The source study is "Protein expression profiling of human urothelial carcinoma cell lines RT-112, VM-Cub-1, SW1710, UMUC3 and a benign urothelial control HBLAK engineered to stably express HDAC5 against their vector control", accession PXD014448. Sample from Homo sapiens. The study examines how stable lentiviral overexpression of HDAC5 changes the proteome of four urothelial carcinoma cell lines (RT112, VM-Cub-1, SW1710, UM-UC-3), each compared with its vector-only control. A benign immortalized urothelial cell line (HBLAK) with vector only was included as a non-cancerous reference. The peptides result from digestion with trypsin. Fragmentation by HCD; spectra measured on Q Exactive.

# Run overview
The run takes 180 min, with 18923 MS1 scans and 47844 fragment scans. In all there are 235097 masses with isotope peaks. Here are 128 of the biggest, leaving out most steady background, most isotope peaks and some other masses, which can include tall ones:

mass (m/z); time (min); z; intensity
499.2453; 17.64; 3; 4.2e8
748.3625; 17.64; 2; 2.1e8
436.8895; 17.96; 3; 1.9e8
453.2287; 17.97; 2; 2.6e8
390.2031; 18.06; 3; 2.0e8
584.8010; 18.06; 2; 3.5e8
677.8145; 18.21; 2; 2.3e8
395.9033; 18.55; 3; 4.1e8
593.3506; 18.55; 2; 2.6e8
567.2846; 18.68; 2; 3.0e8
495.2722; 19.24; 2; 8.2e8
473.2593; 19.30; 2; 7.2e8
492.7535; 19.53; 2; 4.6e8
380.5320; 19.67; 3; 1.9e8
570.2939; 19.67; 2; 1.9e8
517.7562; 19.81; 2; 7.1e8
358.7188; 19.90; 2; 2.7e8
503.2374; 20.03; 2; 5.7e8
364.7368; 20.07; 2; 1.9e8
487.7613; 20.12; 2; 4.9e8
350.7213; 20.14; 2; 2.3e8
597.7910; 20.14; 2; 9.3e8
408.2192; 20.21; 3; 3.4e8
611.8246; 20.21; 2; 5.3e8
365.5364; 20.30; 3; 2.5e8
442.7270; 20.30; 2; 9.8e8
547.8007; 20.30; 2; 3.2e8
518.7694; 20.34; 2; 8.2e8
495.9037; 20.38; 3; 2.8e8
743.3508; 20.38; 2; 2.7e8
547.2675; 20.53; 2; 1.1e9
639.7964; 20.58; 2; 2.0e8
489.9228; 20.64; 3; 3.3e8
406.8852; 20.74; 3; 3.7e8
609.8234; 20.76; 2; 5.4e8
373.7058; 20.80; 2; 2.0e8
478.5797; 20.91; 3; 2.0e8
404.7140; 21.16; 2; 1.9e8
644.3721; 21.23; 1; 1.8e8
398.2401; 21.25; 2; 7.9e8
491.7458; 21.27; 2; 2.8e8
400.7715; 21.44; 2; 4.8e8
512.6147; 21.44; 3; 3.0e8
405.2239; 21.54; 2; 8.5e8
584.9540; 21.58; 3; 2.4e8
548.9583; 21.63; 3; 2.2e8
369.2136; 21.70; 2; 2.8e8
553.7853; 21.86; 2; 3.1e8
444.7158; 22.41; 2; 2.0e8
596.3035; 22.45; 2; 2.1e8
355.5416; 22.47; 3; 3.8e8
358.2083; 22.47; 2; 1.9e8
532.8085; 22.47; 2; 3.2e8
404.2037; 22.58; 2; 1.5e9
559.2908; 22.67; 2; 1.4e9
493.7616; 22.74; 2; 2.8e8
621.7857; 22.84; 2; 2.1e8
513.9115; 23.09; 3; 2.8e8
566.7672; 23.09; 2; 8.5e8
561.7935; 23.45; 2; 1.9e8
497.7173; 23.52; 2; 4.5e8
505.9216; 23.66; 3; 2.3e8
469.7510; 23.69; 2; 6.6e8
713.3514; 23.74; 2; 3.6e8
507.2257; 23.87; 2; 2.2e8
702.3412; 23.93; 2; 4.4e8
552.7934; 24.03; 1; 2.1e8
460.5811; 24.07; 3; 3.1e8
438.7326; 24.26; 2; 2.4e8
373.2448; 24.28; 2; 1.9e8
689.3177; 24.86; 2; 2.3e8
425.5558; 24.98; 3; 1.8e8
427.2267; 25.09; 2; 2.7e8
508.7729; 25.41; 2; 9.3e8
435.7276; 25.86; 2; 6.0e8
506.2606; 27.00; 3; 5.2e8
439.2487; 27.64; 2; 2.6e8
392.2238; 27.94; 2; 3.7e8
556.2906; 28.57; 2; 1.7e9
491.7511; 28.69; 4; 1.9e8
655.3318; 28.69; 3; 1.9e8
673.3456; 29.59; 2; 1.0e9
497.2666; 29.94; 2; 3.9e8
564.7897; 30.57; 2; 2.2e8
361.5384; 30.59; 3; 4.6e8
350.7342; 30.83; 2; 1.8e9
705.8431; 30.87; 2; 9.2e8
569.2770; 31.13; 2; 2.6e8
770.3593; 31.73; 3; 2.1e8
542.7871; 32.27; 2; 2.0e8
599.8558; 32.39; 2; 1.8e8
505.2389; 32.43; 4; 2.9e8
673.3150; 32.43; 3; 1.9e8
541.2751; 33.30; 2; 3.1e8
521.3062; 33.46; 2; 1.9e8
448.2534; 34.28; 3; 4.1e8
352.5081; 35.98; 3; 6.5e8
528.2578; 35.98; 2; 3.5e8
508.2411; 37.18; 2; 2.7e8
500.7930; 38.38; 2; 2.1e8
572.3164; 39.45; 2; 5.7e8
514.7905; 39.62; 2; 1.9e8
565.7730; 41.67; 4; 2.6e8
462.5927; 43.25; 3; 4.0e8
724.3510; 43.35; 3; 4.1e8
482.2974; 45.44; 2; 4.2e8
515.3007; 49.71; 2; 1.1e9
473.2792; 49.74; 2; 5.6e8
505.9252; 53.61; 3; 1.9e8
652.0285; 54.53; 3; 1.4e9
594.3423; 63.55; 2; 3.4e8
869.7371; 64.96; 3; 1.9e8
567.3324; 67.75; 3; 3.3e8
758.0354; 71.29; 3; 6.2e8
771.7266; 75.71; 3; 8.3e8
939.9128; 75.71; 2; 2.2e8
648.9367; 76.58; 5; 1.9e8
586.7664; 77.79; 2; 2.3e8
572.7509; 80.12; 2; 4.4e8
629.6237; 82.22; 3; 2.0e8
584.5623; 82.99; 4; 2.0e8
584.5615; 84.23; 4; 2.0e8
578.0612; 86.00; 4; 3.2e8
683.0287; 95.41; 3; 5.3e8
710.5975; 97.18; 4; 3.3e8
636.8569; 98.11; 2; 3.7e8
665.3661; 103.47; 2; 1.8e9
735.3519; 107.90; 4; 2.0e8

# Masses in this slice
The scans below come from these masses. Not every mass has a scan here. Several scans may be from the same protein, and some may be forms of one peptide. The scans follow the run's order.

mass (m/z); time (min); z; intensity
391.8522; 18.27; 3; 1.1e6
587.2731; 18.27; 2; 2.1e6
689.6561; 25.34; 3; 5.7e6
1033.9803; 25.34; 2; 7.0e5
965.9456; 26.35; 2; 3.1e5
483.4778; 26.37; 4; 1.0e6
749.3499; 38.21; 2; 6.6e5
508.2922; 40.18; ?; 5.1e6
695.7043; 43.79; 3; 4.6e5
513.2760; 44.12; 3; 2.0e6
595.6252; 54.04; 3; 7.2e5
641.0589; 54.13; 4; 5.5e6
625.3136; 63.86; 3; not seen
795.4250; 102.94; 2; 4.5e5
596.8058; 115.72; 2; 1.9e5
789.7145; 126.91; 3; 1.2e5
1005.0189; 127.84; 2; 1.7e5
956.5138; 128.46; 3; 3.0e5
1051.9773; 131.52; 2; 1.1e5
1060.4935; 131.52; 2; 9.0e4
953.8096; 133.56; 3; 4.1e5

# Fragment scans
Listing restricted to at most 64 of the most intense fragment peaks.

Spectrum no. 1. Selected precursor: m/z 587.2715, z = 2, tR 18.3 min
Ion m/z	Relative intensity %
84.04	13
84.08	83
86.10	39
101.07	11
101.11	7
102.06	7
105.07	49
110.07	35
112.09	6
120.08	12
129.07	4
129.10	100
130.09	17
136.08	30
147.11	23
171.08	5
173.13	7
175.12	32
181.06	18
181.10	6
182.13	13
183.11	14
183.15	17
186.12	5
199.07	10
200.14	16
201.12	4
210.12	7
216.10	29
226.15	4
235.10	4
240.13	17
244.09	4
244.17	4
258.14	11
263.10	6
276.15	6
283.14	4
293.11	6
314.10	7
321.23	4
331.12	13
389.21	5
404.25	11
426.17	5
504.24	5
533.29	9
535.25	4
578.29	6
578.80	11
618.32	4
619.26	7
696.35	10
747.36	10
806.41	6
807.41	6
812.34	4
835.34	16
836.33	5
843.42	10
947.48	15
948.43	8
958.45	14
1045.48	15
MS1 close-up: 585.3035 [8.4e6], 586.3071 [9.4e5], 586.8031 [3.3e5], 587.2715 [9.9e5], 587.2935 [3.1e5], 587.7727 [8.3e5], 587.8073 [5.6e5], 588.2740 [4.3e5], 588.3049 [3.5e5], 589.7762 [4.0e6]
Assigned peaks: y1 +K at 147.11 | y2 +E at 276.15 | y3 +K at 404.25 | y4 +E at 533.29 | y5 +Y at 696.35 | y6 +F at 843.42 | y7 +D at 958.45 | b2 +SQ at 216.10 | b3 +D at 331.12 | y1-H2O at 129.10 | y1-NH3 at 130.09 | y2-H2O at 258.14 | y8-NH3 2+ at 535.25 | b2-NH3 at 199.07 | b3-NH3 at 314.10 | internal DFY at 426.17 | imm E-H2O at 84.04 | imm K-NH3 at 84.08 | imm Q at 101.07 | imm K at 101.11 | imm E at 102.06 | imm F at 120.08 | imm Y at 136.08
ID: SQDFYEKEK (90%)
Protein: NADH dehydrogenase [ubiquinone] 1 alpha subcomplex assembly factor 2 (NDUFAF2, Q8N183)

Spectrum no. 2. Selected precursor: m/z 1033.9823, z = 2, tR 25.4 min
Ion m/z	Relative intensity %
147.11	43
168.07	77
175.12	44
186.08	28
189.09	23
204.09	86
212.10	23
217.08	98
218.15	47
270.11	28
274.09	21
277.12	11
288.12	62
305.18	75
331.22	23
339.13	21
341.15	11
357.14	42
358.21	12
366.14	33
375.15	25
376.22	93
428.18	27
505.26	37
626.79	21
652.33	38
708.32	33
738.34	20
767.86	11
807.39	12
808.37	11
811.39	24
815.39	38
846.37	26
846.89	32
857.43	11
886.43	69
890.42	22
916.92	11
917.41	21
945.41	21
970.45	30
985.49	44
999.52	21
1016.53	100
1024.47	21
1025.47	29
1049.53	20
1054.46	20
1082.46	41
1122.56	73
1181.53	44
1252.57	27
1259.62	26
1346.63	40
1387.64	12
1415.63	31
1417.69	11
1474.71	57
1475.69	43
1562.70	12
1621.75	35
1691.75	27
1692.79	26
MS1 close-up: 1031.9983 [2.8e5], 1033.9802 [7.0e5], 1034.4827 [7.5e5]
Assigned peaks: y1 +K at 147.11 | y2 +A at 218.15 | y3 +S at 305.18 | y4 +A at 376.22 | y5 +E at 505.26 | y6 +F at 652.33 | y7 +Y at 815.39 | y8 +A at 886.43 | y9 +V at 985.49 | y10 +H at 1122.56 | y11 +H at 1259.62 | y12 +S at 1346.63 | y13 +A at 1417.69 | y14 +G at 1474.71 | y15 +F at 1621.75 | y15 2+ at 811.39 | y16 +A at 1692.79 | y17 2+ +S at 890.42 | b2 +SE at 217.08 | b3 +A at 288.12 | b4 +S at 375.15 | b10 at 945.41 | b11 +H at 1082.46 | b12 +V at 1181.53 | b13 +A at 1252.57 | b13 2+ at 626.79 | b14 +Y at 1415.63 | b14 2+ at 708.32 | b15 +F at 1562.70 | b16 +E at 1691.75 | b16 2+ at 846.37 | y4-H2O at 358.21 | b3-H2O at 270.11 | b4-H2O at 357.14 | b5-H2O at 428.18 | a2 at 189.09 | a10 at 917.41 | a14 at 1387.64 | p-NH3 2+ at 1025.47 | internal FE at 277.12
ID: SEASAFGASHHVAYFEASAK (99%)
Protein: Ras-related protein R-Ras (RRAS, P10301)

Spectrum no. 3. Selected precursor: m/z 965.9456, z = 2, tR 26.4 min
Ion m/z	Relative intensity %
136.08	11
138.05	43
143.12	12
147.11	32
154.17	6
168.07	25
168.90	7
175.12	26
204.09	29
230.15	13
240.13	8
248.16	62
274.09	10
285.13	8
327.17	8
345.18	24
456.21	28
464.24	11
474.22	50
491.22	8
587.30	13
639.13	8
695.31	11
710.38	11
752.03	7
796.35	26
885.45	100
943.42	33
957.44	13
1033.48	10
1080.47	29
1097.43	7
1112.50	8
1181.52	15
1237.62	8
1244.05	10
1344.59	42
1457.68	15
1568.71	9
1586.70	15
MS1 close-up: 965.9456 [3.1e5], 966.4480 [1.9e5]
Assigned peaks: y1 +K at 147.11 | y2 +T at 248.16 | y4 +TD at 464.24 | y6 +C[Carbamidomethyl]A at 695.31 | y7 +T at 796.35 | y8 +F at 943.42 | y9 +H at 1080.47 | y10 +T at 1181.52 | y11 +Y at 1344.59 | y12 +I at 1457.68 | y13 +E at 1586.70 | b3 +DTK at 345.18 | b4 +E at 474.22 | b5 +I at 587.30 | b13 at 1568.71 | y2-H2O at 230.15 | b3-H2O at 327.17 | b4-H2O at 456.21 | p-NH3 2+ at 957.44 | internal HF at 285.13 | imm Y at 136.08
ID: DTKEIYTHFTC[Carbamidomethyl]ATDTK (99%)
Protein: Guanine nucleotide-binding protein G(i) subunit alpha-2 (GNAI2, P04899) (or a close relative)

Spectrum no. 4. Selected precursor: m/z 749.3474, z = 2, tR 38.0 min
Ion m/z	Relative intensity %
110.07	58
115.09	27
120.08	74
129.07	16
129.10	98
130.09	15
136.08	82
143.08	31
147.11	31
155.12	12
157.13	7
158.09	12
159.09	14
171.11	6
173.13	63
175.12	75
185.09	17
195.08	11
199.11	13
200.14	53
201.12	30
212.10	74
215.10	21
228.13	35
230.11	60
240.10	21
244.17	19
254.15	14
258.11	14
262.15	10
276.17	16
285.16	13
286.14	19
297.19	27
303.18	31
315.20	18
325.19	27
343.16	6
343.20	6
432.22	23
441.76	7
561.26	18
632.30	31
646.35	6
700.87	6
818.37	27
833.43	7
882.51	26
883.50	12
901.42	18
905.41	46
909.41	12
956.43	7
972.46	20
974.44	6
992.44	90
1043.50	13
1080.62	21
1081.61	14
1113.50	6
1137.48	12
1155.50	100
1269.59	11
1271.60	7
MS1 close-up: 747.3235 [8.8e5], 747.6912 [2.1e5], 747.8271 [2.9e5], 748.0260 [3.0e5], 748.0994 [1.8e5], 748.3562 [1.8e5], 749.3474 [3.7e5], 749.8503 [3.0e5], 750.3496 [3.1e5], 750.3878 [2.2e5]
Assigned peaks: y1 +R at 175.12 | y2 +Q at 303.18 | y3 +E at 432.22 | y4 +E at 561.26 | y5 +A at 632.30 | y6 +W at 818.37 | y7 +S at 905.41 | y8 +S at 992.44 | y9 +Y at 1155.50 | b2 +AA at 143.08 | b3 +S at 230.11 | b4 +I at 343.20 | y1-NH3 at 158.09 | y8-H2O at 974.44 | y9-H2O at 1137.48 | b3-H2O at 212.10 | b4-H2O at 325.19 | a2 at 115.09 | a4 at 315.20 | internal SI-CO at 173.13 | internal SI at 201.12 | internal EQ-H2O at 240.10 | internal EQ at 258.11 | imm Y at 136.08 | imm W at 159.09
ID: AASIYSSWAEEQR (90%)
Protein: Golgi-specific brefeldin A-resistance guanine nucleotide exchange factor 1 (GBF1, Q92538)

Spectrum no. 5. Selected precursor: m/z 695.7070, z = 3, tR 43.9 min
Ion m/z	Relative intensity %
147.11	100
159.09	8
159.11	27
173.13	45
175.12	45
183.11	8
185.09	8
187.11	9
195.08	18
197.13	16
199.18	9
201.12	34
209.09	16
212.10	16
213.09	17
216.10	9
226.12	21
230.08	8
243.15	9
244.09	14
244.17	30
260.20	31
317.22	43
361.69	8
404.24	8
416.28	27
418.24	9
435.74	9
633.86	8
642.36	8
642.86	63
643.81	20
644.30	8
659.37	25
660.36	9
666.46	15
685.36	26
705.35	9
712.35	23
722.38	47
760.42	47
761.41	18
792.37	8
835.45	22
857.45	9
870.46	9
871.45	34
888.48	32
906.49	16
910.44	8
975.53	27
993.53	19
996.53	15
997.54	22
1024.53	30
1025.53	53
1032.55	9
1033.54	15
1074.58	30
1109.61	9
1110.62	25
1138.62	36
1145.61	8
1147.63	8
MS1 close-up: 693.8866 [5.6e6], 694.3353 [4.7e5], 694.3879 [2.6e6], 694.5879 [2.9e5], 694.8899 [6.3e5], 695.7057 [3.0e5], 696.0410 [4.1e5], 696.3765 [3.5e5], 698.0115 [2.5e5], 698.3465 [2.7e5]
Assigned peaks: y1 +K at 147.11 | y2 +L at 260.20 | y3 +G at 317.22 | y3 2+ at 159.11 | y4 +V at 416.28 | y6 +NE at 659.37 | y7 +T at 760.42 | y8 +Q at 888.48 | y10 +SV at 1074.58 | y11 +A at 1145.61 | b2 +TV at 201.12 | y8-NH3 at 871.45 | y8-H2O 2+ at 435.74 | b2-H2O at 183.11 | a2 at 173.13
ID: TVLM[Carbamidomethyl]NPNIASVQTNEVGLK (45%); else something else (55%)
Protein: Carbamoyl-phosphate synthase [ammonia], mitochondrial (CPS1, P31327), if the peptide is right

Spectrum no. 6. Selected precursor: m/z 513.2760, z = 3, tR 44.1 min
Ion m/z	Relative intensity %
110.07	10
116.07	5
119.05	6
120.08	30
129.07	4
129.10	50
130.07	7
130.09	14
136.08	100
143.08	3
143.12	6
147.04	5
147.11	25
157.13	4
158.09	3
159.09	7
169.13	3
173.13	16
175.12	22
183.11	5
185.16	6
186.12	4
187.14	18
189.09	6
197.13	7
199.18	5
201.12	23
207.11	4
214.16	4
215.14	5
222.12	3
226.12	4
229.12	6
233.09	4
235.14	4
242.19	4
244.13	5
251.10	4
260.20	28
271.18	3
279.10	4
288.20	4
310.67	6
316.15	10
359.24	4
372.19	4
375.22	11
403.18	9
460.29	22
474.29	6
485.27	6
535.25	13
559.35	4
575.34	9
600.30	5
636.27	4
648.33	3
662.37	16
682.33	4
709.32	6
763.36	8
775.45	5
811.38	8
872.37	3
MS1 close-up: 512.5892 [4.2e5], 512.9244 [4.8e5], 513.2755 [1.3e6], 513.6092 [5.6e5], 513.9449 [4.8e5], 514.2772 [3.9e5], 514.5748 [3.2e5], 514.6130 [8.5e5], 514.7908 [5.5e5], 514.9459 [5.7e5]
Assigned peaks: y1 +K at 147.11 | y2 +L at 260.20 | y3 +D at 375.22 | y4 +V at 474.29 | y5 +T at 575.34 | y6 +S at 662.37 | y7 +L at 775.45 | b2 +YD at 279.10 | b4 +KQ at 535.25 | b5 +I at 648.33 | b6 +D at 763.36 | y1-H2O at 129.10 | y1-NH3 at 130.09 | y2-H2O at 242.19 | a2 at 251.10 | internal DLS at 316.15 | internal DKQ at 372.19 | internal STVD at 403.18 | internal DKQI at 485.27 | imm Y at 136.08
ID: YDKQIDLSTVDLK (99%)
Protein: Mesencephalic astrocyte-derived neurotrophic factor (MANF, P55145)

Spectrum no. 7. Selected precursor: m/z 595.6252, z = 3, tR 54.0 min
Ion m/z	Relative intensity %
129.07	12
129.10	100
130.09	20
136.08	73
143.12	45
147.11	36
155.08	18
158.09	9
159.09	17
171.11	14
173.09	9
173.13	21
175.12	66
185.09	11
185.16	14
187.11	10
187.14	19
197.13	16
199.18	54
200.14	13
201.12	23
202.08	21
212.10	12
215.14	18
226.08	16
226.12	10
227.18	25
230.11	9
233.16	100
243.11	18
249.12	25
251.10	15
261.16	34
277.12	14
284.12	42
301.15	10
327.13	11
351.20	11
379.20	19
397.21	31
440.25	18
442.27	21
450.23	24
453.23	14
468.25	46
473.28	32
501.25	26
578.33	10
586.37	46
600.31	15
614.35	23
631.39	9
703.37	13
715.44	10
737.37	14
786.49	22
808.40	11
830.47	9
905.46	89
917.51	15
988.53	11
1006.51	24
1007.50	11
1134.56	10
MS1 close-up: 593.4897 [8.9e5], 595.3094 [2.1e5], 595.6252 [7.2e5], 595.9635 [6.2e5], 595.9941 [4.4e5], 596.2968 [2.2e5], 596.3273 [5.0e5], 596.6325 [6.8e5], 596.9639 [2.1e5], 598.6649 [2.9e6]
Assigned peaks: y1 +R at 175.12 | y3 +YY at 501.25 | y4 +V at 600.31 | y5 +H at 737.37 | y6 +A at 808.40 | y7 +P at 905.46 | y7 2+ at 453.23 | y8 +T at 1006.51 | y9 +Q at 1134.56 | b2 +FL at 261.16 | y1-NH3 at 158.09 | a2 at 233.16 | imm Y at 136.08
ID: FLFENQTPAHVYYR (90%)
Protein: U2 snRNP-associated SURP motif-containing protein (U2SURP, O15042)

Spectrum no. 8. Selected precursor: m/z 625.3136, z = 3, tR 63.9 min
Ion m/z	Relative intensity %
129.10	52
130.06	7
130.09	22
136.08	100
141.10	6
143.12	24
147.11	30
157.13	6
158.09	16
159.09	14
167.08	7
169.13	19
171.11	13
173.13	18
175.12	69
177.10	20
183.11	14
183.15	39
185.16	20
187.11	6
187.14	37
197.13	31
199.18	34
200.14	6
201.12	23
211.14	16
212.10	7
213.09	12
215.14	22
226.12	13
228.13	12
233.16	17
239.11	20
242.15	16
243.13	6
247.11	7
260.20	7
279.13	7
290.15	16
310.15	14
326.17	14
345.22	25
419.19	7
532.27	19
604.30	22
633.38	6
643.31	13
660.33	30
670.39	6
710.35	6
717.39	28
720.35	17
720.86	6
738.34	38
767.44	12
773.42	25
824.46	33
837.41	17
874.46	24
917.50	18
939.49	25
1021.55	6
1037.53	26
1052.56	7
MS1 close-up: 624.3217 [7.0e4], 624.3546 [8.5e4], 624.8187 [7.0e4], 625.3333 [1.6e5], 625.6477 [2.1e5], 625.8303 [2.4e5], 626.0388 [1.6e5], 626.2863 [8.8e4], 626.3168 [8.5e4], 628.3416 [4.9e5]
Assigned peaks: y1 +R at 175.12 | y2 +D at 290.15 | y3 +E at 419.19 | y4 +L at 532.27 | y5 +Q at 660.33 | y6 +L at 773.42 | y7 +T at 874.46 | y8 +Y at 1037.53 | b2 +TH at 239.11 | b3 +A at 310.15 | b7 at 738.34 | b8 +V at 837.41 | y1-NH3 at 158.09 | y5-NH3 at 643.31 | a7 at 710.35 | imm Y at 136.08
ID: THAAEDIVYTLQLEDR (99%)
Protein: Fibronectin type III domain-containing protein 3B (FNDC3B, Q53EP0)

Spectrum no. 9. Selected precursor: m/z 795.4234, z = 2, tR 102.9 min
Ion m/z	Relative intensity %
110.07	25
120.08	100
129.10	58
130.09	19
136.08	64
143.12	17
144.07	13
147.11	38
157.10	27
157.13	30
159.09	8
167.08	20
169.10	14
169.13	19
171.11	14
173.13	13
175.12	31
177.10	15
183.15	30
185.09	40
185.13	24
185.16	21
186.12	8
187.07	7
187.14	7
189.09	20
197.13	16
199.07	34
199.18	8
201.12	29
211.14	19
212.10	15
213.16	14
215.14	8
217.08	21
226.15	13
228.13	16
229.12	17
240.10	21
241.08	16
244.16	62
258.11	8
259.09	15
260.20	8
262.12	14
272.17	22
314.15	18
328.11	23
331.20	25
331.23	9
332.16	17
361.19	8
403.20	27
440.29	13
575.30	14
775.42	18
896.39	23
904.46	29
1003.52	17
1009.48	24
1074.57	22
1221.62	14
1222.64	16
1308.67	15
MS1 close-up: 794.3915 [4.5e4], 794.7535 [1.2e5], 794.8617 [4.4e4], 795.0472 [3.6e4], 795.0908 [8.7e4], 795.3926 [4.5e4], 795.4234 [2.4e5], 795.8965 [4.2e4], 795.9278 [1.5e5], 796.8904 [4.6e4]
Assigned peaks: y1 +K at 147.11 | y2 +L at 260.20 | y3 +A at 331.23 | y5 +ED at 575.30 | y7 +SI at 775.42 | y8 +E at 904.46 | y9 +V at 1003.52 | y10 +A at 1074.57 | y11 +F at 1221.62 | y12 +S at 1308.67 | b2 +IA at 185.13 | y1-H2O at 129.10 | y1-NH3 at 130.09 | a2 at 157.13 | internal PSF-H2O at 314.15 | internal PSF at 332.16 | internal APSF at 403.20 | imm F at 120.08 | y11 M+1 at 1222.64
ID: IAPSFAVESIEDALK (99%)
Protein: Carbamoyl-phosphate synthase [ammonia], mitochondrial (CPS1, P31327)

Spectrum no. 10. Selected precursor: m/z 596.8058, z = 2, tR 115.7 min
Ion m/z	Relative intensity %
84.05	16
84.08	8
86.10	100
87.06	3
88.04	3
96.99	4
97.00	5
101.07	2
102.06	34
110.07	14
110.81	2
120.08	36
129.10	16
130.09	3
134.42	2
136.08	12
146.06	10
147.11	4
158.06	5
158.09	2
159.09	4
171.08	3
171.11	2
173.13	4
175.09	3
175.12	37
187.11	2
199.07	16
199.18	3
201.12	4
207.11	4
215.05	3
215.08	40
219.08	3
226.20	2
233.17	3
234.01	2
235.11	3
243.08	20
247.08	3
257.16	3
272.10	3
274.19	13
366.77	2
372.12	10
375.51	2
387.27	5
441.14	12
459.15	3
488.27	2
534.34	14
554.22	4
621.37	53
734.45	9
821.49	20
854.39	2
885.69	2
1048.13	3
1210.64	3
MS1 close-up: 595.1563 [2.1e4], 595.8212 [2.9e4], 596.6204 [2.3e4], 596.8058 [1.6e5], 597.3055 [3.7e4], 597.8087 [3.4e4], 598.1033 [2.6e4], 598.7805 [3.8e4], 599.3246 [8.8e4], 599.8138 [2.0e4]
Assigned peaks: y1 +R at 175.12 | y2 +V at 274.19 | y3 +I at 387.27 | y4 +F at 534.34 | y5 +S at 621.37 | y6 +L at 734.45 | y7 +S at 821.49 | b2 +C[Pyro-carbamidomethyl]V at 243.08 | b3 +E at 372.12 | b4 +S at 459.15 | y1-NH3 at 158.09 | y2-NH3 at 257.16 | b4-H2O at 441.14 | b5-H2O at 554.22 | a2 at 215.08 | internal SL-CO at 173.13 | internal SL at 201.12 | internal SF-CO at 207.11 | internal SF at 235.11 | imm E-H2O at 84.05 | imm L/I at 86.10 | imm E at 102.06 | imm F at 120.08
ID: C[Pyro-carbamidomethyl]VESLSFIVR (75%); else something else (25%)
Protein: Golgi-specific brefeldin A-resistance guanine nucleotide exchange factor 1 (GBF1, Q92538), if the peptide is right

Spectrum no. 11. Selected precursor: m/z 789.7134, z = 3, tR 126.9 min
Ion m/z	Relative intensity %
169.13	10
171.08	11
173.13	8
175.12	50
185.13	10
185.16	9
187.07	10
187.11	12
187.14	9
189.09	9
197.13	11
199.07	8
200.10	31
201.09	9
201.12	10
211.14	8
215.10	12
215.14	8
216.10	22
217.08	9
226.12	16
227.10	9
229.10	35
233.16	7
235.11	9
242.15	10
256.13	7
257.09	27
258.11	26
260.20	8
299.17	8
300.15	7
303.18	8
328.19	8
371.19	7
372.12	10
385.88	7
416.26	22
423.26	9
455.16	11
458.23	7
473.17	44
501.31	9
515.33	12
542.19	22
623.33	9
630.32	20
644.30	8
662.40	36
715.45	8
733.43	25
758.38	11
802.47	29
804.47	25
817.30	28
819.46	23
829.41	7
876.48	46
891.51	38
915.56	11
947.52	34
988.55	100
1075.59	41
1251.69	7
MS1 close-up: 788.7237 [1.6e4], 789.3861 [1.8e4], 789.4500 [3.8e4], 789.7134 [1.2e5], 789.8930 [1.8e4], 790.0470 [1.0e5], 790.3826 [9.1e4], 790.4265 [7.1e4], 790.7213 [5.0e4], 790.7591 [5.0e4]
Assigned peaks: y1 +R at 175.12 | y2 +Q at 303.18 | y3 +L at 416.26 | y4 +V at 515.33 | y5 +F at 662.40 | y6 +A at 733.43 | y7 +A at 804.47 | y8 +S at 891.51 | y9 +P at 988.55 | y10 +S at 1075.59 | b2 +C[Pyro-carbamidomethyl]L at 257.09 | b3 +D at 372.12 | b4 +T at 473.17 | b7 +SQE at 817.30 | b4-H2O at 455.16 | b5-H2O at 542.19 | a2 at 229.10 | internal TS-H2O at 171.08 | internal LS-CO at 173.13 | internal TS at 189.09 | internal DT-H2O at 199.07 | internal LS at 201.12 | internal SQ at 216.10 | internal DT at 217.08 | internal FS at 235.11 | internal LQ at 242.15 | internal PSA at 256.13 | internal QE at 258.11 | internal QEL at 371.19
ID: C[Pyro-carbamidomethyl]LDTSQELSGAFSPSAAFVLQR (75%); else something else (25%)
Protein: Fibronectin type III domain-containing protein 3B (FNDC3B, Q53EP0), if the peptide is right

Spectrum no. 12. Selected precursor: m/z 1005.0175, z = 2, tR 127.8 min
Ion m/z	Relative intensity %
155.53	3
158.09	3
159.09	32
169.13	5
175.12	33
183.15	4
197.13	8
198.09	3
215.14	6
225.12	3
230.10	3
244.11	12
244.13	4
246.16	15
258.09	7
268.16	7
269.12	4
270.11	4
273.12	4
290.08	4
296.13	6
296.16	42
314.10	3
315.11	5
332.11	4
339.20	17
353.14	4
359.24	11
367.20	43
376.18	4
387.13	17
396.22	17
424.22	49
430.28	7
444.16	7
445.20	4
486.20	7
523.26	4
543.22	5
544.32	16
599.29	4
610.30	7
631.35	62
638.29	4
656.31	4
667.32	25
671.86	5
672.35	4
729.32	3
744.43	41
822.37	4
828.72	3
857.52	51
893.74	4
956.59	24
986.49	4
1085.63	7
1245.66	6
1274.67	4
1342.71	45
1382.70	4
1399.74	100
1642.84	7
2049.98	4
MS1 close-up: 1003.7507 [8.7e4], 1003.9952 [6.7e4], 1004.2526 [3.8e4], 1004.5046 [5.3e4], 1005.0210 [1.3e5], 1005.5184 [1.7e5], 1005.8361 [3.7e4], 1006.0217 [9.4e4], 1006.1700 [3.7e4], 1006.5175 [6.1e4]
Assigned peaks: y1 +R at 175.12 | y2 +A at 246.16 | y3 +L at 359.24 | y4 +A at 430.28 | y5 +N at 544.32 | y6 +S at 631.35 | y7 +L at 744.43 | y8 +L at 857.52 | y9 +V at 956.59 | y10 +E at 1085.63 | y11 +C[Carbamidomethyl] at 1245.66 | y12 +P at 1342.71 | y12 2+ at 671.86 | y13 +G at 1399.74 | y15 +GW at 1642.84 | b2 +[Gln->pyro-Glu]-QL at 225.12 | b3 +A at 296.16 | b4 +A at 367.20 | b5 +G at 424.22 | b6 +W at 610.30 | b7 +G at 667.32 | y1-NH3 at 158.09 | y13-NH3 at 1382.70 | a2 at 197.13 | a3 at 268.16 | a4 at 339.20 | a5 at 396.22 | internal PC[Carbamidomethyl]-CO at 230.10 | internal GW at 244.11 | internal PC[Carbamidomethyl] at 258.09 | internal SNA at 273.12 | internal C[Carbamidomethyl]E at 290.08 | internal GPC[Carbamidomethyl] at 315.11 | internal PC[Carbamidomethyl]E at 387.13 | internal GPC[Carbamidomethyl]E at 444.16 | internal PC[Carbamidomethyl]EV at 486.20 | imm W at 159.09
ID: [Gln->pyro-Glu]-QLAAGWGPC[Carbamidomethyl]EVLLSNALAR (99%)
Protein: Lysosomal alpha-mannosidase (MAN2B1, O00754)

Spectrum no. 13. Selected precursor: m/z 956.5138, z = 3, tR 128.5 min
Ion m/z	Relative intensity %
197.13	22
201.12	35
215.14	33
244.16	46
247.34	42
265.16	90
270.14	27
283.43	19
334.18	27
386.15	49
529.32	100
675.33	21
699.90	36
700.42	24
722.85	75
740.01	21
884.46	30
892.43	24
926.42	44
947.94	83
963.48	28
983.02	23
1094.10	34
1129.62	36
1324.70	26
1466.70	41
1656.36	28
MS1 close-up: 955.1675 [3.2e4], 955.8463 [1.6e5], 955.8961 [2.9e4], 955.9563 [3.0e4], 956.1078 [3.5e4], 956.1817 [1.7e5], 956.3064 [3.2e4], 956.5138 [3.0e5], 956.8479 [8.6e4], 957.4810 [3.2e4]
Assigned peaks: y4 at 529.32 | y4 2+ at 265.16 | y13 2+ at 699.90 | y20 2+ at 1094.10 | y21 2+ +A at 1129.62
ID: NDIQHAGVQYILDSVISALLADPTRR isolated at M+2 (55%); else something else (45%)
Protein: Lysosomal alpha-mannosidase (MAN2B1, O00754), if the peptide is right

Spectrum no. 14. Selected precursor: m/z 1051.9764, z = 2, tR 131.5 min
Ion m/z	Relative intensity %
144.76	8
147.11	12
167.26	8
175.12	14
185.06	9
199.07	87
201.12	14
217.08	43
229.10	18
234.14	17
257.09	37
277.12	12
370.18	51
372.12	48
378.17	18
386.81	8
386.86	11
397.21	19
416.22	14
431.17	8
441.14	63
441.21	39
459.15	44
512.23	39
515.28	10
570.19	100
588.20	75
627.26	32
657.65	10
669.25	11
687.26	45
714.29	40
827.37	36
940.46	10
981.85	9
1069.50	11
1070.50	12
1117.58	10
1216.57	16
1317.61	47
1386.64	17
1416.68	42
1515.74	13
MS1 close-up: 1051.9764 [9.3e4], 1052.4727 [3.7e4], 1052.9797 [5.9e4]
Assigned peaks: y1 +K at 147.11 | y2 +S at 234.14 | y3 +Y at 397.21 | y4 +D at 512.23 | y5 +D at 627.26 | y6 +S at 714.29 | y7 +L at 827.37 | y8 +I at 940.46 | y9 +E at 1069.50 | y10 +F at 1216.57 | y11 +T at 1317.61 | y12 +V at 1416.68 | y13 +V at 1515.74 | b2 +C[Pyro-carbamidomethyl]L at 257.09 | b3 +D at 372.12 | b4 +S at 459.15 | b5 +E at 588.20 | b6 +V at 687.26 | b4-H2O at 441.14 | b5-H2O at 570.19 | b6-H2O at 669.25 | a2 at 229.10 | internal SE-H2O at 199.07 | internal VT at 201.12 | internal SE at 217.08 | internal FE at 277.12 | internal TFE at 378.17 | y9 M+1 at 1070.50
ID: C[Pyro-carbamidomethyl]LDSEVVTFEILSDDYSK (75%); else something else (25%)
Protein: Nucleolar protein 10 (NOL10, Q9BSC4), if the peptide is right

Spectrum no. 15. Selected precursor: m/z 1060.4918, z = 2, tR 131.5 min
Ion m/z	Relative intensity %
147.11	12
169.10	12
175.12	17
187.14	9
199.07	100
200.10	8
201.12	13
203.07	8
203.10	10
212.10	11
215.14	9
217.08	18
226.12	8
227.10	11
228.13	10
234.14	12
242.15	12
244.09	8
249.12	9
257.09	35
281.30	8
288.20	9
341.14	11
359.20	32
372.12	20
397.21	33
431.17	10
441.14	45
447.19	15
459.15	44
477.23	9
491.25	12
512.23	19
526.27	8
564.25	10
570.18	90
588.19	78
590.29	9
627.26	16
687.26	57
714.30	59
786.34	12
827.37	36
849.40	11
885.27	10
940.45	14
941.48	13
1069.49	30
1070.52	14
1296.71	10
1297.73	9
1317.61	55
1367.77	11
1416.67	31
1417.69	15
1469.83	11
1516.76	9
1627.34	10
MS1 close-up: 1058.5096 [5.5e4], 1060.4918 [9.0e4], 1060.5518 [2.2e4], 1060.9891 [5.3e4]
Assigned peaks: y1 +K at 147.11 | y2 +S at 234.14 | y3 +Y at 397.21 | y4 +D at 512.23 | y5 +D at 627.26 | y6 +S at 714.30 | y7 +L at 827.37 | y8 +I at 940.45 | y9 +E at 1069.49 | y11 +TF at 1317.61 | y12 +V at 1416.67 | internal TFEI at 491.25
ID: C[Carbamidomethyl]LDSEVVTFEILSDDYSK (99%)
Protein: Nucleolar protein 10 (NOL10, Q9BSC4)

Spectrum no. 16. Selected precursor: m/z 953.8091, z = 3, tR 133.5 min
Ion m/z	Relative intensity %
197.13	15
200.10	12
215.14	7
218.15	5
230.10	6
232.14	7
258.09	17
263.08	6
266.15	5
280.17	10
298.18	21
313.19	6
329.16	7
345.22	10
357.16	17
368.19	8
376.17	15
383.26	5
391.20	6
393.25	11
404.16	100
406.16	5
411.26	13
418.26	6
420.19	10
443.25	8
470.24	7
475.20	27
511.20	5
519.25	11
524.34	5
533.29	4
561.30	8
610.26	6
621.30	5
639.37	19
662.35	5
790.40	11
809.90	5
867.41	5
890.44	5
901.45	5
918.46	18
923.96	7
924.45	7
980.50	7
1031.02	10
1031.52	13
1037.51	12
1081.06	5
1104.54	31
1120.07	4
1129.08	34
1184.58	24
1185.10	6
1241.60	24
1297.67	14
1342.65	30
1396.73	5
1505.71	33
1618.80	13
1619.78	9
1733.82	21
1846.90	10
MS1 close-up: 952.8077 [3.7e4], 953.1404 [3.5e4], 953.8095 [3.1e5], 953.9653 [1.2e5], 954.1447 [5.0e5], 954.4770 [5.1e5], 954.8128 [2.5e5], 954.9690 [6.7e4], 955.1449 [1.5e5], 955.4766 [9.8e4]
Assigned peaks: y2 +GR at 232.14 | y3 +L at 345.22 | y5 +SE at 561.30 | y6 +T at 662.35 | y7 +Q at 790.40 | y8 +Q at 918.46 | y9 +W at 1104.54 | y10 +H at 1241.60 | y10 2+ at 621.30 | y11 +T at 1342.65 | y12 +Y at 1505.71 | y13 2+ +I at 809.90 | y14 +D at 1733.82 | y14 2+ at 867.41 | y15 +L at 1846.90 | y15 2+ at 923.96 | y16 2+ +L at 980.50 | y17 2+ +T at 1031.02 | y19 2+ +PV at 1129.08 | b3 +C[Pyro-carbamidomethyl]FL at 404.16 | b4 +A at 475.20 | y19-H2O 2+ at 1120.07 | a2 at 263.08 | a3 at 376.17 | internal PV at 197.13 | internal AQ at 200.10 | internal TL at 215.14 | internal PVT-H2O at 280.17 | internal PVT at 298.18 | internal LAQ at 313.19 | internal PVTL at 411.26 | internal TLLD at 443.25 | internal PVTLL at 524.34 | internal PVTLLD at 639.37 | y17 2+ M+1 at 1031.52
ID: C[Pyro-carbamidomethyl]FLAQPVTLLDIYTHWQQTSELGR (70%); else something else (30%)
Protein: Treacle protein (TCOF1, Q13428), if the peptide is right

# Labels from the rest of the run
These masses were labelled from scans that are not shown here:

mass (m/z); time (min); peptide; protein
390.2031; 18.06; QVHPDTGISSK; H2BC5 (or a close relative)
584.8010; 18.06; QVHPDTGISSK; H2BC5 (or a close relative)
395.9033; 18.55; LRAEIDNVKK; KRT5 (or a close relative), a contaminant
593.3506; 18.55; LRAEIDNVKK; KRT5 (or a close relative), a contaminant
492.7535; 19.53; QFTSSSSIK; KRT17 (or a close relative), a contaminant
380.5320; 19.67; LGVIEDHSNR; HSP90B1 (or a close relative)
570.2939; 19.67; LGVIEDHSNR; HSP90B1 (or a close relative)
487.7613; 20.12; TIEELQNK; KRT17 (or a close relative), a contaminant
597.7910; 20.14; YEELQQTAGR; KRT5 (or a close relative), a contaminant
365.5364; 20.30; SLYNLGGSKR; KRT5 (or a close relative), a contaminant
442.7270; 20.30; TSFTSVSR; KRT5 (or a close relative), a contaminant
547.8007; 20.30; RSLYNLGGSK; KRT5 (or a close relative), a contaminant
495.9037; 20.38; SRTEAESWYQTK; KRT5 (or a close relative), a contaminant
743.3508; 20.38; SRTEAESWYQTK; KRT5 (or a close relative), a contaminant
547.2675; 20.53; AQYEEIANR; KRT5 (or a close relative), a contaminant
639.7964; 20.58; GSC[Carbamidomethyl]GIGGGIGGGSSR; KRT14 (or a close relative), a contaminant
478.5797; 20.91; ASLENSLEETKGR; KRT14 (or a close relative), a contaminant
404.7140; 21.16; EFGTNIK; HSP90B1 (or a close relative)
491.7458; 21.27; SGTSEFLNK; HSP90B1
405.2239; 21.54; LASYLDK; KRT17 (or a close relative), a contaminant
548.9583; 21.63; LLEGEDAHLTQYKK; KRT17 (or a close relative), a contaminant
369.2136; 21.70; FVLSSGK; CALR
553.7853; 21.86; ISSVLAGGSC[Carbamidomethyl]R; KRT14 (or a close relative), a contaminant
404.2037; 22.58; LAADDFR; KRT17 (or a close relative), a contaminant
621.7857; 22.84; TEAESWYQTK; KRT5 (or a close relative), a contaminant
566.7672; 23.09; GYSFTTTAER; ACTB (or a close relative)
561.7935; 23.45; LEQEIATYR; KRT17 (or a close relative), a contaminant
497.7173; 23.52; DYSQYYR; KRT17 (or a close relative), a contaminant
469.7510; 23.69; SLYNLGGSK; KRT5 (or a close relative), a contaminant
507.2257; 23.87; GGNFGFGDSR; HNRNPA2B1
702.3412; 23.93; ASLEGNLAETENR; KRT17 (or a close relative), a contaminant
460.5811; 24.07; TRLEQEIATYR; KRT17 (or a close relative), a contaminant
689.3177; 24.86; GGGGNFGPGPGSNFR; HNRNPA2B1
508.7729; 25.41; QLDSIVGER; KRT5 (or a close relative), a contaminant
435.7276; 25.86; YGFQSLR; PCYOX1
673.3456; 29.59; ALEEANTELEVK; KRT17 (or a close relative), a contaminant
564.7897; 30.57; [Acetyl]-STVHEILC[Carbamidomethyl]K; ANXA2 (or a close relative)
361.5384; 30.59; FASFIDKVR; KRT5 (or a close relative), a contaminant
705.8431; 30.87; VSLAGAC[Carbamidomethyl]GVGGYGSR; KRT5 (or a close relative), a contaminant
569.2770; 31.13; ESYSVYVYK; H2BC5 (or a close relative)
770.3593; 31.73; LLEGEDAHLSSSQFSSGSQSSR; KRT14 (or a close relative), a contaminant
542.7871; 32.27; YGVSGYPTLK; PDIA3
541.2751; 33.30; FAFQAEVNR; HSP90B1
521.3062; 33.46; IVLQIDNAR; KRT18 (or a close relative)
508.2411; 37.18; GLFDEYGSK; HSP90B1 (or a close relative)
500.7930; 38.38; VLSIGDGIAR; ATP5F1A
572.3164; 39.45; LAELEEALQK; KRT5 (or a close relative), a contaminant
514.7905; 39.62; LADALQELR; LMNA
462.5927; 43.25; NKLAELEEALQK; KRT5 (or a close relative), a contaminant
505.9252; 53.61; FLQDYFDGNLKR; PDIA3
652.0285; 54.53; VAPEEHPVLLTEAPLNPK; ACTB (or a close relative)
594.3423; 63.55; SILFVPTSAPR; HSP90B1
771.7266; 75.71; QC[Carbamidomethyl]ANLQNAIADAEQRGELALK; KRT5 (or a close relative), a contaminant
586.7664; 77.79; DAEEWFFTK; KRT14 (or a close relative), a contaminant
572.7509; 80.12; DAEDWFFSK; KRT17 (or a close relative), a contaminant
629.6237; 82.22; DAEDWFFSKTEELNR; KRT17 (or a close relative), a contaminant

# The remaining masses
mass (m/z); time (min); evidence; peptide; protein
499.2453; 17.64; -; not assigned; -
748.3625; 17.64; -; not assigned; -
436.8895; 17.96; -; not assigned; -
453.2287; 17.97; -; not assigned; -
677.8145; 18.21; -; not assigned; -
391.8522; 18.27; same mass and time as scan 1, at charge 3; SQDFYEKEK; NDUFAF2
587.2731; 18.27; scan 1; SQDFYEKEK; NDUFAF2
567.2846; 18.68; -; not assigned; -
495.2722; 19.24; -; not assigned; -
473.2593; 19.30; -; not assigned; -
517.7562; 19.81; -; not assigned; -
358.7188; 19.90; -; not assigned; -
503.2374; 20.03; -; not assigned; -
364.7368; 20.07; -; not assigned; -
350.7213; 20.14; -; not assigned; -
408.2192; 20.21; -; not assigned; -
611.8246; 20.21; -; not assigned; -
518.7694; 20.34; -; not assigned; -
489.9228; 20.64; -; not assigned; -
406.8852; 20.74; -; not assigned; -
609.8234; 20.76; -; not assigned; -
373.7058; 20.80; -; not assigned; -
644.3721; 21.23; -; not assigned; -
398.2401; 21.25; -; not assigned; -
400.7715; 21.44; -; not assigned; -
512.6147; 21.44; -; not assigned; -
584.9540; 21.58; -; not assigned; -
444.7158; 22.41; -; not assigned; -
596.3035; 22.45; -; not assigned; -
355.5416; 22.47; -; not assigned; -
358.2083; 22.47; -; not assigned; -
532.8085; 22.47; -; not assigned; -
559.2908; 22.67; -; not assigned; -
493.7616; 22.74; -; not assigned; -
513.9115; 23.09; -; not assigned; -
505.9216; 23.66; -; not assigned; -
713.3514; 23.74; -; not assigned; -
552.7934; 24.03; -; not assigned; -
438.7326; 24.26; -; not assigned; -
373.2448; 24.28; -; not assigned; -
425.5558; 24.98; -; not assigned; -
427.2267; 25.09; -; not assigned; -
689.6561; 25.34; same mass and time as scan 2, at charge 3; SEASAFGASHHVAYFEASAK; RRAS
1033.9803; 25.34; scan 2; SEASAFGASHHVAYFEASAK; RRAS
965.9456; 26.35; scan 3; DTKEIYTHFTC[Carbamidomethyl]ATDTK; GNAI2 (or a close relative)
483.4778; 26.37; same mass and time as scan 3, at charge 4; DTKEIYTHFTC[Carbamidomethyl]ATDTK; GNAI2 (or a close relative)
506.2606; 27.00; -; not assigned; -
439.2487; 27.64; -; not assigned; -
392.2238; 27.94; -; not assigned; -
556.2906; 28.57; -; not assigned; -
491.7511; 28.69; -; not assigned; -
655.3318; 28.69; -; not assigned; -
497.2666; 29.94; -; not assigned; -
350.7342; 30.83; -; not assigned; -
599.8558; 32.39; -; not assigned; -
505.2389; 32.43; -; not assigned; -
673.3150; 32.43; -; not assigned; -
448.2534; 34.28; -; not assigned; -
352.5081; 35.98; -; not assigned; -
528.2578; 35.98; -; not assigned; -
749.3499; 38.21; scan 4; AASIYSSWAEEQR; GBF1
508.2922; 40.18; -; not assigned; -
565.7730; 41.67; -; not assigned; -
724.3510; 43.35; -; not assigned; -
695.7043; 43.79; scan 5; TVLM[Carbamidomethyl]NPNIASVQTNEVGLK (only a guess); CPS1, if the peptide is right
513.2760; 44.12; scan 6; YDKQIDLSTVDLK; MANF
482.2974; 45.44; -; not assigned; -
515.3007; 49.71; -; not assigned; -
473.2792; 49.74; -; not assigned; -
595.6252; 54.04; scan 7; FLFENQTPAHVYYR; U2SURP
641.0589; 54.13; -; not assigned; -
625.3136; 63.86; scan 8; THAAEDIVYTLQLEDR; FNDC3B
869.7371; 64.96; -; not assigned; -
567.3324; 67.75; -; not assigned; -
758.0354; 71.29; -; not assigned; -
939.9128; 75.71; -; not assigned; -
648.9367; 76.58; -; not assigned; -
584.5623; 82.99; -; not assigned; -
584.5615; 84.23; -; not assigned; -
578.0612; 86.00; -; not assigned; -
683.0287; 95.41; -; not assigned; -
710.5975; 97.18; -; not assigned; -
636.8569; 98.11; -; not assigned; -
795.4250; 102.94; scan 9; IAPSFAVESIEDALK; CPS1
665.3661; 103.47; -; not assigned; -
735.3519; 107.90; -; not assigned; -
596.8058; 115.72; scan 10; C[Pyro-carbamidomethyl]VESLSFIVR (uncertain); GBF1, if the peptide is right
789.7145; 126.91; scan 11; C[Pyro-carbamidomethyl]LDTSQELSGAFSPSAAFVLQR (uncertain); FNDC3B, if the peptide is right
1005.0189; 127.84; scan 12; [Gln->pyro-Glu]-QLAAGWGPC[Carbamidomethyl]EVLLSNALAR; MAN2B1
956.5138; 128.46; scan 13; NDIQHAGVQYILDSVISALLADPTRR isolated at M+2 (uncertain); MAN2B1, if the peptide is right
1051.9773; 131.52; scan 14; C[Pyro-carbamidomethyl]LDSEVVTFEILSDDYSK (uncertain); NOL10, if the peptide is right
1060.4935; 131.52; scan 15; C[Carbamidomethyl]LDSEVVTFEILSDDYSK; NOL10
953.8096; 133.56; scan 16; C[Pyro-carbamidomethyl]FLAQPVTLLDIYTHWQQTSELGR (uncertain); TCOF1, if the peptide is right